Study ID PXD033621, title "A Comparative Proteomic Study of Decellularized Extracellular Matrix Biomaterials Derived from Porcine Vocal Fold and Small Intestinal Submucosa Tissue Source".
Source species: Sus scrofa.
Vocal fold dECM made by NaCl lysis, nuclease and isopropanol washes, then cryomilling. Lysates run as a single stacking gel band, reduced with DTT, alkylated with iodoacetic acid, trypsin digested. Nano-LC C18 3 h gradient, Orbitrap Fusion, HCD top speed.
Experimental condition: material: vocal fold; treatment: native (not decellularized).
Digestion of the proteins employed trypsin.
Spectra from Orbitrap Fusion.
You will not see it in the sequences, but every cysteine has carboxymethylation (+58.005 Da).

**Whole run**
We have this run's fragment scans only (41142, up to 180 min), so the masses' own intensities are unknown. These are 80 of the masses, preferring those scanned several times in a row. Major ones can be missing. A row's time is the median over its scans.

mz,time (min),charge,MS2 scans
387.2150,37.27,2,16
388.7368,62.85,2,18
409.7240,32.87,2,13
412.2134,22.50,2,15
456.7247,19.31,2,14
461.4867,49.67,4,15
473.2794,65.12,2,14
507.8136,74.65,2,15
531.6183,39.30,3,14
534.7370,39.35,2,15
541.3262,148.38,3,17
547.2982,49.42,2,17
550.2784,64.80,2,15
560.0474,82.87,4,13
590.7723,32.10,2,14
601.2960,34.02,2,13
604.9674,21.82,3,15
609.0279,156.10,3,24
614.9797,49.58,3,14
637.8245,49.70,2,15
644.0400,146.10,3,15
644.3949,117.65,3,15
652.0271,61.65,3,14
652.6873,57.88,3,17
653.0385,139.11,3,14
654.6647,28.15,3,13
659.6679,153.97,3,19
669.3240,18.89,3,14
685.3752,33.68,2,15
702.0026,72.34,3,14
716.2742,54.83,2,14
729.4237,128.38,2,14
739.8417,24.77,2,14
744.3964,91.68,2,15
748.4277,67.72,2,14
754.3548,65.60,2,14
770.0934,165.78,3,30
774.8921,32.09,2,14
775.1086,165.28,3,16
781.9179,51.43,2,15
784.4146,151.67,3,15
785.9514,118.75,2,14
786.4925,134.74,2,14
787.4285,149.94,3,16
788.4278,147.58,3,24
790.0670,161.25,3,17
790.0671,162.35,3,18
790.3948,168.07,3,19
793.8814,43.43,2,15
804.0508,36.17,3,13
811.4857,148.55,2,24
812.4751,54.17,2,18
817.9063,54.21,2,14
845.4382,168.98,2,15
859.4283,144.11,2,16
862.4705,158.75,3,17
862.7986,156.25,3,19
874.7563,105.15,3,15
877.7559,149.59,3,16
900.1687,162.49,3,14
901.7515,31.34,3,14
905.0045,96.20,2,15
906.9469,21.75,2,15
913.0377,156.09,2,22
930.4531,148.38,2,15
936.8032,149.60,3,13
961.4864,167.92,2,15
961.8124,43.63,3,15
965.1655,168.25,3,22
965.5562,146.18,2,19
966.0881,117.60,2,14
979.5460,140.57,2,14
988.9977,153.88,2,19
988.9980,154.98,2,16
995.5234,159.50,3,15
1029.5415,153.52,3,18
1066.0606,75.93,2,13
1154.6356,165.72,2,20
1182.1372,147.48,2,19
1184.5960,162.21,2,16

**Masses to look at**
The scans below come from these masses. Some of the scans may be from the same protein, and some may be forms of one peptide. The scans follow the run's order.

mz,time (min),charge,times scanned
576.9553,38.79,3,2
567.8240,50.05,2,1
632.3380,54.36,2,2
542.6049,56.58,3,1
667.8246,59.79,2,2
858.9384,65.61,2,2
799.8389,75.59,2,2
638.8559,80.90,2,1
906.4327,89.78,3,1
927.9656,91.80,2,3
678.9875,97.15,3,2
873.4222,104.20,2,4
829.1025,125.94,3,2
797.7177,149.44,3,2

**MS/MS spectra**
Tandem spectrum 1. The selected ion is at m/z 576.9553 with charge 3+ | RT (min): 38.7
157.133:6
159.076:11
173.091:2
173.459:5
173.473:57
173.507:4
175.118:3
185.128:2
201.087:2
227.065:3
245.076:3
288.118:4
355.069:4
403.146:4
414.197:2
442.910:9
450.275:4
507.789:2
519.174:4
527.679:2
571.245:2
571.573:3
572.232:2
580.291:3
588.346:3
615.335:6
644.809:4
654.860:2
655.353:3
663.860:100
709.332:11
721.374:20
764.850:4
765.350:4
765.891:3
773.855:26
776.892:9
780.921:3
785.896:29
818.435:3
Call: SAEDPSQDIVERNIR (prob. 0.99)
Peak identities:
157.133:6 ?
159.076:11 b2
173.091:2 int. AE-28
173.459:5 ?
173.473:57 ?
173.507:4 ?
175.118:3 y1
185.128:2 ?
201.087:2 int. AE
227.065:3 int. ED-18
245.076:3 int. ED
288.118:4 b3
355.069:4 ?
403.146:4 b4
414.197:2 ?
442.910:9 ?
450.275:4 y7^2
507.789:2 y8^2
519.174:4 ?
527.679:2 ?
571.245:2 ?
571.573:3 ?
572.232:2 ?
580.291:3 ?
588.346:3 ?
615.335:6 y10^2
644.809:4 ?
654.860:2 y11-18^2
655.353:3 y11-17^2
663.860:100 y11^2
709.332:11 ?
721.374:20 y12^2
764.850:4 ?
765.350:4 ?
765.891:3 ?
773.855:26 ?
776.892:9 y13-18^2
780.921:3 ?
785.896:29 y13^2
818.435:3 ?

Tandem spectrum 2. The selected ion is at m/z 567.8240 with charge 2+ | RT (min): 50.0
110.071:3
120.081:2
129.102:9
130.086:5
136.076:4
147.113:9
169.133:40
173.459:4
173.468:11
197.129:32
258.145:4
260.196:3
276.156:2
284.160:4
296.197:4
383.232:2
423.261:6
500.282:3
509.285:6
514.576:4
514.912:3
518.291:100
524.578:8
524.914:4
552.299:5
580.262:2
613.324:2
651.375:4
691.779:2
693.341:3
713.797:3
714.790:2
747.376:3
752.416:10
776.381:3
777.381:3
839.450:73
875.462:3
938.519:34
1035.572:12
Call: VPVSTVEYLK (prob. 0.99)
Peak identities:
110.071:3 ?
120.081:2 ?
129.102:9 y1-18
130.086:5 y1-17
136.076:4 imm(Y)
147.113:9 y1
169.133:40 a2
173.459:4 ?
173.468:11 ?
197.129:32 b2
258.145:4 ?
260.196:3 y2
276.156:2 ?
284.160:4 int. PVS
296.197:4 b3
383.232:2 b4
423.261:6 y3
500.282:3 ?
509.285:6 y9-18^2
514.576:4 ?
514.912:3 ?
518.291:100 y9^2
524.578:8 ?
524.914:4 ?
552.299:5 y4
580.262:2 ?
613.324:2 ?
651.375:4 y5
691.779:2 ?
693.341:3 ?
713.797:3 ?
714.790:2 ?
747.376:3 ?
752.416:10 y6
776.381:3 ?
777.381:3 ?
839.450:73 y7
875.462:3 ?
938.519:34 y8
1035.572:12 y9

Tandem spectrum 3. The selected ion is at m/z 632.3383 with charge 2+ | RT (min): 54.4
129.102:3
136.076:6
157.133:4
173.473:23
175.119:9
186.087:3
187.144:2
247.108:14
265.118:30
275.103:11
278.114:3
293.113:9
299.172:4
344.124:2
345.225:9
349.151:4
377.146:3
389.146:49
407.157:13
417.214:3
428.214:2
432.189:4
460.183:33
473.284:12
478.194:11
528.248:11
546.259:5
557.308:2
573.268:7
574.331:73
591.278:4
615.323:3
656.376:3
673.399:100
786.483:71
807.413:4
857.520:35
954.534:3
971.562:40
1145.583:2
Call: EYNALVTQGLR (prob. 0.99)
Peak identities:
129.102:3 ?
136.076:6 imm(Y)
157.133:4 ?
173.473:23 ?
175.119:9 y1
186.087:3 int. NA
187.144:2 ?
247.108:14 ?
265.118:30 a2
275.103:11 b2-18
278.114:3 int. YN
293.113:9 b2
299.172:4 int. NAL
344.124:2 ?
345.225:9 y3
349.151:4 int. YNA
377.146:3 ?
389.146:49 b3-18
407.157:13 b3
417.214:3 ?
428.214:2 ?
432.189:4 ?
460.183:33 b4-18
473.284:12 y4
478.194:11 b4
528.248:11 ?
546.259:5 ?
557.308:2 y5-17
573.268:7 b5-18
574.331:73 y5
591.278:4 b5
615.323:3 ?
656.376:3 y6-17
673.399:100 y6
786.483:71 y7
807.413:4 ?
857.520:35 y8
954.534:3 y9-17
971.562:40 y9
1145.583:2 ?

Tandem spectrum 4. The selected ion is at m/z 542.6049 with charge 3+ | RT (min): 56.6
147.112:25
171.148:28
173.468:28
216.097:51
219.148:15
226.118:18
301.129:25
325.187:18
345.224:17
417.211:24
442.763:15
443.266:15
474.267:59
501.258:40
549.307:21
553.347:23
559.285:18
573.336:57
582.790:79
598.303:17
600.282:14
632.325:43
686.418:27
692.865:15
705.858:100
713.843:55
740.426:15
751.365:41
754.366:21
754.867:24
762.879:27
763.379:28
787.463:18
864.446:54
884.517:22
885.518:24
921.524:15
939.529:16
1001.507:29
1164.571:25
Call: TNFVYHLSDLCKK (prob. 0.99)
Peak identities:
147.112:25 y1
171.148:28 ?
173.468:28 ?
216.097:51 b2
219.148:15 ?
226.118:18 ?
301.129:25 int. YH
325.187:18 ?
345.224:17 ?
417.211:24 ?
442.763:15 ?
443.266:15 ?
474.267:59 ?
501.258:40 y8^2
549.307:21 y4
553.347:23 ?
559.285:18 ?
573.336:57 ?
582.790:79 y9^2
598.303:17 ?
600.282:14 ?
632.325:43 y10^2
686.418:27 ?
692.865:15 ?
705.858:100 y11^2
713.843:55 ?
740.426:15 ?
751.365:41 y6
754.366:21 y12-17^2
754.867:24 y12-17^2 M+1
762.879:27 y12^2
763.379:28 y12^2 M+1
787.463:18 ?
864.446:54 y7
884.517:22 ?
885.518:24 ?
921.524:15 ?
939.529:16 ?
1001.507:29 y8
1164.571:25 y9
Probable second peptide in the scan: KVPQVSTPTLVEVAR (3+, m/z 541.99): y3 (345.224), y4 (474.267), y5 (573.336), y6 (686.418), b7 (740.426), y7 (787.463), y8 (884.517)

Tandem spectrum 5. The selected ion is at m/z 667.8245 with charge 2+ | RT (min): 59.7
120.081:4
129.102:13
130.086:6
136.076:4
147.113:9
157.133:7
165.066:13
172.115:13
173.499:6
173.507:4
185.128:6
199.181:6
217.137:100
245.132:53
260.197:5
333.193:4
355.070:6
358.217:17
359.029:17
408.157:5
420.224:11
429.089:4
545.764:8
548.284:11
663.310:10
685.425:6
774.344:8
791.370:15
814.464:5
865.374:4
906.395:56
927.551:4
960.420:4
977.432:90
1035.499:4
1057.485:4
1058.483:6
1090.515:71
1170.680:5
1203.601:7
Call: MLLADQDQSWK (prob. 0.99)
Peak identities:
120.081:4 ?
129.102:13 y1-18
130.086:6 y1-17
136.076:4 ?
147.113:9 y1
157.133:7 int. LA-28
165.066:13 ?
172.115:13 ?
173.499:6 ?
173.507:4 ?
185.128:6 int. LA
199.181:6 ?
217.137:100 a2
245.132:53 b2
260.197:5 ?
333.193:4 y2
355.070:6 ?
358.217:17 b3
359.029:17 ?
408.157:5 ?
420.224:11 y3
429.089:4 ?
545.764:8 y9^2
548.284:11 y4
663.310:10 y5
685.425:6 ?
774.344:8 y6-17
791.370:15 y6
814.464:5 ?
865.374:4 ?
906.395:56 y7
927.551:4 ?
960.420:4 ?
977.432:90 y8
1035.499:4 ?
1057.485:4 ?
1058.483:6 ?
1090.515:71 y9
1170.680:5 ?
1203.601:7 y10

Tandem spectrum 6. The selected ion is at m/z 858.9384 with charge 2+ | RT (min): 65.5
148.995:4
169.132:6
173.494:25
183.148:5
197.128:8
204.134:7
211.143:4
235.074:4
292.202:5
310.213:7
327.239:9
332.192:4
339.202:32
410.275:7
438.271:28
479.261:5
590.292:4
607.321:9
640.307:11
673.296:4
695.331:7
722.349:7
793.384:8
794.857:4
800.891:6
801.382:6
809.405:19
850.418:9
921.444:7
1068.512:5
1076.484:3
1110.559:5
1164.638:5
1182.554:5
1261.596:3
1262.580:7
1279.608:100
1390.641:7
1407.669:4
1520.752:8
Call: VPLQPNFQADQFQGK (prob. 0.99)
Peak identities:
148.995:4 ?
169.132:6 a2
173.494:25 ?
183.148:5 int. PL-28
197.128:8 b2
204.134:7 y2
211.143:4 int. PL
235.074:4 ?
292.202:5 b3-18
310.213:7 b3
327.239:9 ?
332.192:4 y3
339.202:32 int. PLQ
410.275:7 a4
438.271:28 b4
479.261:5 y4
590.292:4 y5-17
607.321:9 y5
640.307:11 y11^2
673.296:4 int. PNFQAD
695.331:7 y12-18^2
722.349:7 y6
793.384:8 y7
794.857:4 ?
800.891:6 y14-17^2
801.382:6 ?
809.405:19 y14^2
850.418:9 precursor-17^2
921.444:7 y8
1068.512:5 y9
1076.484:3 ?
1110.559:5 b10
1164.638:5 ?
1182.554:5 y10
1261.596:3 y11-18
1262.580:7 y11-17
1279.608:100 y11
1390.641:7 y12-17
1407.669:4 y12
1520.752:8 y13

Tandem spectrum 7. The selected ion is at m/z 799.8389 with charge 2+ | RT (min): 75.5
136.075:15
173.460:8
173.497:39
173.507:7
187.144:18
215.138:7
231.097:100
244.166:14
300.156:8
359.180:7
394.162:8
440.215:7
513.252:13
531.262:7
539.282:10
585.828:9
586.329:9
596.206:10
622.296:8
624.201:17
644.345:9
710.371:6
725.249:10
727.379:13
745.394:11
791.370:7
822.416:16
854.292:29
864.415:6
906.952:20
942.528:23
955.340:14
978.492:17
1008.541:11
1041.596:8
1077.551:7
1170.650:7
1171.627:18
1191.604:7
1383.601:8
Call: MVQTALTPDSCYPD (prob. 0.90)
Peak identities:
136.075:15 imm(Y)
173.460:8 ?
173.497:39 ?
173.507:7 ?
187.144:18 int. LT-28
215.138:7 int. LT
231.097:100 y2
244.166:14 ?
300.156:8 ?
359.180:7 b3
394.162:8 y3
440.215:7 ?
513.252:13 b5-18
531.262:7 b5
539.282:10 ?
585.828:9 ?
586.329:9 ?
596.206:10 ?
622.296:8 ?
624.201:17 y5-18
644.345:9 b6
710.371:6 ?
725.249:10 ?
727.379:13 b7-18
745.394:11 b7
791.370:7 ?
822.416:16 ?
854.292:29 y7
864.415:6 ?
906.952:20 ?
942.528:23 ?
955.340:14 y8
978.492:17 ?
1008.541:11 ?
1041.596:8 ?
1077.551:7 ?
1170.650:7 ?
1171.627:18 ?
1191.604:7 ?
1383.601:8 ?

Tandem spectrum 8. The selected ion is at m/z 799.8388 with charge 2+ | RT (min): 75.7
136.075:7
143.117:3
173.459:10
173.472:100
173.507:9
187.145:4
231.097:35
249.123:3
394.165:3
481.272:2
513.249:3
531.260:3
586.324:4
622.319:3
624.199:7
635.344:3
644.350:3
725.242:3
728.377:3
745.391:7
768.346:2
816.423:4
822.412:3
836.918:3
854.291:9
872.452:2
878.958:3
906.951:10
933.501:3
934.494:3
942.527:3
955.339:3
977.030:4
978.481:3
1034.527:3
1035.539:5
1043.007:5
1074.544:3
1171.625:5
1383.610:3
Same precursor as scan 7 and at about the same time. Recurring here: scan 7's b5, b6, b7, y2, y3, y7 and y8.
Call: MVQTALTPDSCYPD (prob. 0.90)
Peak identities:
136.075:7 imm(Y)
143.117:3 ?
173.459:10 ?
173.472:100 ?
173.507:9 ?
187.145:4 ?
231.097:35 y2
249.123:3 ?
394.165:3 y3
481.272:2 ?
513.249:3 b5-18
531.260:3 b5
586.324:4 ?
622.319:3 ?
624.199:7 y5-18
635.344:3 ?
644.350:3 b6
725.242:3 ?
728.377:3 b7-17
745.391:7 b7
768.346:2 ?
816.423:4 ?
822.412:3 ?
836.918:3 ?
854.291:9 y7
872.452:2 ?
878.958:3 ?
906.951:10 ?
933.501:3 ?
934.494:3 ?
942.527:3 ?
955.339:3 y8
977.030:4 ?
978.481:3 ?
1034.527:3 ?
1035.539:5 ?
1043.007:5 ?
1074.544:3 ?
1171.625:5 ?
1383.610:3 ?

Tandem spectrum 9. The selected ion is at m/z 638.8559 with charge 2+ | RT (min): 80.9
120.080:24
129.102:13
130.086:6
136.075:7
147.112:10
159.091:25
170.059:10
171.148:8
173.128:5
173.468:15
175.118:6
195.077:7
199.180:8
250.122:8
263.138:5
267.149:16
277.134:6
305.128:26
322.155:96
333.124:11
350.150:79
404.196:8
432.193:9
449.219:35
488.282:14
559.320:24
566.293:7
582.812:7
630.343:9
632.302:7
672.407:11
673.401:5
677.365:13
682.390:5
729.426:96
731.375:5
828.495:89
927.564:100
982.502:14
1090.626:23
Call: WYVVGLAGNAVK (prob. 0.99)
Peak identities:
120.080:24 ?
129.102:13 y1-18
130.086:6 y1-17
136.075:7 imm(Y)
147.112:10 y1
159.091:25 imm(W)
170.059:10 ?
171.148:8 ?
173.128:5 ?
173.468:15 ?
175.118:6 ?
195.077:7 ?
199.180:8 ?
250.122:8 ?
263.138:5 int. YV
267.149:16 ?
277.134:6 ?
305.128:26 ?
322.155:96 a2
333.124:11 ?
350.150:79 b2
404.196:8 ?
432.193:9 ?
449.219:35 b3
488.282:14 y5
559.320:24 y6
566.293:7 ?
582.812:7 ?
630.343:9 precursor-17^2
632.302:7 ?
672.407:11 y7
673.401:5 ?
677.365:13 ?
682.390:5 ?
729.426:96 y8
731.375:5 ?
828.495:89 y9
927.564:100 y10
982.502:14 ?
1090.626:23 y11

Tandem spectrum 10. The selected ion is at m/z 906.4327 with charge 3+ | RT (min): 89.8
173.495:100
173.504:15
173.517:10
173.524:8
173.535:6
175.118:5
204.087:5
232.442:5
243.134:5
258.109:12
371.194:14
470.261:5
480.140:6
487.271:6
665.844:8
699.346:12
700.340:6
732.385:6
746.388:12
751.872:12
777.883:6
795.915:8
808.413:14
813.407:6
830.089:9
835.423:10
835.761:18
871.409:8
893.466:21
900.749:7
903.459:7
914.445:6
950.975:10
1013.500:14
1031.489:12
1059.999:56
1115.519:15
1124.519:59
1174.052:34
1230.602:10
Call: GAELVEGCDGILGDNFRPTQPLSDR (prob. 0.90)
Peak identities:
173.495:100 ?
173.504:15 ?
173.517:10 ?
173.524:8 ?
173.535:6 ?
175.118:5 y1
204.087:5 ?
232.442:5 ?
243.134:5 int. EL
258.109:12 b3
371.194:14 b4
470.261:5 b5
480.140:6 ?
487.271:6 ?
665.844:8 y11^2
699.346:12 ?
700.340:6 ?
732.385:6 ?
746.388:12 ?
751.872:12 y13^2
777.883:6 ?
795.915:8 ?
808.413:14 y14^2
813.407:6 ?
830.089:9 ?
835.423:10 ?
835.761:18 ?
871.409:8 ?
893.466:21 y16^2
900.749:7 precursor-17^3
903.459:7 ?
914.445:6 ?
950.975:10 y17^2
1013.500:14 ?
1031.489:12 y18^2
1059.999:56 y19^2
1115.519:15 y20-18^2
1124.519:59 y20^2
1174.052:34 y21^2
1230.602:10 y22^2

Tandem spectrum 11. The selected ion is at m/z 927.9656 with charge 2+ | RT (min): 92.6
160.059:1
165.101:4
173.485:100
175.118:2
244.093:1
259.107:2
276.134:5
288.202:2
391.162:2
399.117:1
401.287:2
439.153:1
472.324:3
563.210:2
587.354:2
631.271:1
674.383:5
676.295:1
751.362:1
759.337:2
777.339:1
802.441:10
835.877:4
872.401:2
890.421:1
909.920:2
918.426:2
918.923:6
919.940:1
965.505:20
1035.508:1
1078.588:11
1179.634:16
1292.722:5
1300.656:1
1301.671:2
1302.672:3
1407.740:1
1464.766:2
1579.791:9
Call: FQDGDLTLYQSN(deam)AILR (prob. 0.99)
Peak identities:
160.059:1 ?
165.101:4 ?
173.485:100 ?
175.118:2 y1
244.093:1 int. QD
259.107:2 b2-17
276.134:5 b2
288.202:2 y2
391.162:2 b3
399.117:1 ?
401.287:2 y3
439.153:1 ?
472.324:3 y4
563.210:2 b5
587.354:2 y5
631.271:1 ?
674.383:5 y6
676.295:1 b6
751.362:1 ?
759.337:2 b7-18
777.339:1 b7
802.441:10 y7
835.877:4 ?
872.401:2 ?
890.421:1 b8
909.920:2 ?
918.426:2 ?
918.923:6 ?
919.940:1 ?
965.505:20 y8
1035.508:1 ?
1078.588:11 y9
1179.634:16 y10
1292.722:5 y11
1300.656:1 ?
1301.671:2 ?
1302.672:3 ?
1407.740:1 y12
1464.766:2 y13
1579.791:9 y14

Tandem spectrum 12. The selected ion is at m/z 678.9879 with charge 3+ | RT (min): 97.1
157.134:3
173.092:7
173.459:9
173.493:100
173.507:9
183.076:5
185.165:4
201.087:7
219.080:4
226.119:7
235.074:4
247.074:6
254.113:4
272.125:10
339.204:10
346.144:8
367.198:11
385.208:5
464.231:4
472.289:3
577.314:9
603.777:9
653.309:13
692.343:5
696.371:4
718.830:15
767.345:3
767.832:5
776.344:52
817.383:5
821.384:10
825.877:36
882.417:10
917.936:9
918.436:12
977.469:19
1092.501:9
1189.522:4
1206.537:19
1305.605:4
Call: EAALVDMVNDGVEDLRCK (prob. 0.99)
Peak identities:
157.134:3 ?
173.092:7 a2
173.459:9 ?
173.493:100 ?
173.507:9 ?
183.076:5 b2-18
185.165:4 ?
201.087:7 b2
219.080:4 int. DM-28
226.119:7 ?
235.074:4 ?
247.074:6 int. DM
254.113:4 b3-18
272.125:10 b3
339.204:10 ?
346.144:8 int. VDM
367.198:11 b4-18
385.208:5 b4
464.231:4 y3
472.289:3 ?
577.314:9 y4
603.777:9 y10^2
653.309:13 y11^2
692.343:5 y5
696.371:4 ?
718.830:15 y12^2
767.345:3 y13-18^2
767.832:5 y13-17^2
776.344:52 y13^2
817.383:5 ?
821.384:10 y6
825.877:36 y14^2
882.417:10 y15^2
917.936:9 y16^2
918.436:12 y16^2 M+1
977.469:19 y8
1092.501:9 y9
1189.522:4 y10-17
1206.537:19 y10
1305.605:4 y11

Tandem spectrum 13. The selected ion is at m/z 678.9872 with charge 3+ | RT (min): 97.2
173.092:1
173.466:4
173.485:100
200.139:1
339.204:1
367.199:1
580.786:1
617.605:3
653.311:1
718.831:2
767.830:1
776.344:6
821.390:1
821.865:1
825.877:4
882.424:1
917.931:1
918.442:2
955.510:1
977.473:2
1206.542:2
The same precursor as scan 12 and at about the same time. The peaks in common include that scan's y8, y10, y11^2, y12^2, y13^2, y14^2, y15^2 and y16^2.
Call: EAALVDMVNDGVEDLRCK (prob. 0.99)
Peak identities:
173.092:1 a2
173.466:4 ?
173.485:100 ?
200.139:1 ?
339.204:1 ?
367.199:1 b4-18
580.786:1 ?
617.605:3 ?
653.311:1 y11^2
718.831:2 y12^2
767.830:1 y13-17^2
776.344:6 y13^2
821.390:1 y6
821.865:1 ?
825.877:4 y14^2
882.424:1 y15^2
917.931:1 y16^2
918.442:2 ?
955.510:1 ?
977.473:2 y8
1206.542:2 y10

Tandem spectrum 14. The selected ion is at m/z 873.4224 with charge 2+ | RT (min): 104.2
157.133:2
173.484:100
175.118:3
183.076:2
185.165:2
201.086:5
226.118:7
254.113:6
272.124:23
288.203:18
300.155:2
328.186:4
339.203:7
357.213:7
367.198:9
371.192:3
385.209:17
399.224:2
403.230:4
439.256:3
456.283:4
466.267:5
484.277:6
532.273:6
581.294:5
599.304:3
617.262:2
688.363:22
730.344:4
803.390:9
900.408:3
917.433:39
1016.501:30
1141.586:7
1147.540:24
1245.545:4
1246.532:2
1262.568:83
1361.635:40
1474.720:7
Compared with scan 13, the neutral mass is about 289.11 Da lighter. Shifted by that mass: that scan's y6 to 532.273 (y4 here), y8 to 688.363 (y6 here), y10 to 917.433 (y8 here).
Call: EAALVDMVNDGVEDLR (prob. 0.99)
Peak identities:
157.133:2 ?
173.484:100 ?
175.118:3 y1
183.076:2 b2-18
185.165:2 ?
201.086:5 b2
226.118:7 ?
254.113:6 b3-18
272.124:23 b3
288.203:18 y2
300.155:2 ?
328.186:4 int. LVD
339.203:7 ?
357.213:7 a4
367.198:9 b4-18
371.192:3 ?
385.209:17 b4
399.224:2 int. ALVD
403.230:4 y3
439.256:3 ?
456.283:4 a5
466.267:5 b5-18
484.277:6 b5
532.273:6 y4
581.294:5 b6-18
599.304:3 b6
617.262:2 ?
688.363:22 y6
730.344:4 b7
803.390:9 y7
900.408:3 y8-17
917.433:39 y8
1016.501:30 y9
1141.586:7 ?
1147.540:24 y10
1245.545:4 y11-17
1246.532:2 ?
1262.568:83 y11
1361.635:40 y12
1474.720:7 y13

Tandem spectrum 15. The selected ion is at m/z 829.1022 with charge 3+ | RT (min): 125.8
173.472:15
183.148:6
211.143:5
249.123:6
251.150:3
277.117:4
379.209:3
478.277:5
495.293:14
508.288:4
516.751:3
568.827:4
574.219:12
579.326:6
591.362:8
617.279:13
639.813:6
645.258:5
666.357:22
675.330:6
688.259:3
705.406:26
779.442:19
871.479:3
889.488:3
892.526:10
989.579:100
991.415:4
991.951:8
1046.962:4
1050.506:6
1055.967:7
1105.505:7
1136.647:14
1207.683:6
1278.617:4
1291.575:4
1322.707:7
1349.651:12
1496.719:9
Call: IHQVLNPSCLDAFPLLSAYVAR (prob. 0.99)
Peak identities:
173.472:15 ?
183.148:6 int. PL-28
211.143:5 int. PL
249.123:6 ?
251.150:3 b2
277.117:4 ?
379.209:3 b3
478.277:5 b4
495.293:14 y9^2
508.288:4 y4
516.751:3 b9-18^2
568.827:4 y10^2
574.219:12 int. PSCLD
579.326:6 y5
591.362:8 b5
617.279:13 ?
639.813:6 b11^2
645.258:5 int. PSCLDA
666.357:22 y6
675.330:6 b12^2
688.259:3 ?
705.406:26 b6
779.442:19 y7
871.479:3 b8-18
889.488:3 b8
892.526:10 y8
989.579:100 y9
991.415:4 ?
991.951:8 ?
1046.962:4 ?
1050.506:6 b9
1055.967:7 ?
1105.505:7 ?
1136.647:14 y10
1207.683:6 y11
1278.617:4 b11
1291.575:4 ?
1322.707:7 y12
1349.651:12 b12
1496.719:9 b13

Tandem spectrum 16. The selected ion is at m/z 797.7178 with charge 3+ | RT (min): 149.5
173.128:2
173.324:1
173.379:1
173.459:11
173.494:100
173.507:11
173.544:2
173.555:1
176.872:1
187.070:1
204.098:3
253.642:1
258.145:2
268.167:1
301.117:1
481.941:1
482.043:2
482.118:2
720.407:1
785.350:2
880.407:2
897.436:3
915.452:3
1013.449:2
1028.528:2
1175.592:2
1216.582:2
Call: SLGLSDDNIIFPVAIDQCIDGQ (prob. 0.60); alternatively another sequence or form (prob. 0.40)
Peak identities:
173.128:2 a2
173.324:1 ?
173.379:1 ?
173.459:11 ?
173.494:100 ?
173.507:11 ?
173.544:2 ?
173.555:1 ?
176.872:1 ?
187.070:1 y2-17
204.098:3 y2
253.642:1 ?
258.145:2 b3
268.167:1 ?
301.117:1 y3-18
481.941:1 ?
482.043:2 ?
482.118:2 ?
720.407:1 ?
785.350:2 ?
880.407:2 ?
897.436:3 b9-18
915.452:3 b9
1013.449:2 ?
1028.528:2 b10
1175.592:2 b11
1216.582:2 ?

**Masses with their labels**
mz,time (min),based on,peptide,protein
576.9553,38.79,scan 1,SAEDPSQDIVERNIR,JCHAIN
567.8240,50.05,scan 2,VPVSTVEYLK,AAMDC
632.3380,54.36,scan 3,EYNALVTQGLR,AAMDC
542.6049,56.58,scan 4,TNFVYHLSDLCKK,JCHAIN
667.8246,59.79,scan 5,MLLADQDQSWK,GSTP1
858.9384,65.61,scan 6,VPLQPNFQADQFQGK,Lipocalin/cytosolic fatty-acid binding domain-containing protein (A0A4X1U597)
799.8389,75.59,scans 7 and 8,MVQTALTPDSCYPD,JCHAIN
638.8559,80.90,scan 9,WYVVGLAGNAVK,Lipocalin/cytosolic fatty-acid binding domain-containing protein (A0A4X1U597)
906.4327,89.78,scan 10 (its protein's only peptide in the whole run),GAELVEGCDGILGDNFRPTQPLSDR,CA8 (rests on one peptide)
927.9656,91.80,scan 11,FQDGDLTLYQSN(deam)AILR,GSTP1
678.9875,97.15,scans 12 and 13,EAALVDMVNDGVEDLRCK,GSTP1
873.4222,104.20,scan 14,EAALVDMVNDGVEDLR,GSTP1
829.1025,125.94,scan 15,IHQVLNPSCLDAFPLLSAYVAR,GSTP1
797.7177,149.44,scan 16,SLGLSDDNIIFPVAIDQCIDGQ (uncertain),"Lipocalin/cytosolic fatty-acid binding domain-containing protein (A0A4X1U597), if the peptide is right"

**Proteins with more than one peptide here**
- Scans 1, 4, 7 and 8: 3 peptides of Joining chain of multimeric IgA and IgM (JCHAIN, A0A8D0VP72). These scans cover residues 76-90, 110-122 and 173-186 of its 186 residues.
- Scans 2 and 3: 2 peptides of Mth938 domain-containing protein (AAMDC, A0A4X1U924). These scans cover residues 84-93 and 110-120 of its 129 residues.
- Scans 5, 11, 12, 13, 14 and 15: 5 peptides of Glutathione S-transferase P (GSTP1, P80031). These scans cover residues 19-29, 53-68, 83-100 and 159-180 of its 207 residues.
- Scans 6 and 9: 2 peptides of Lipocalin/cytosolic fatty-acid binding domain-containing protein (A0A4X1U597). These scans cover residues 116-142 of its 279 residues. Scan 16 may belong here too.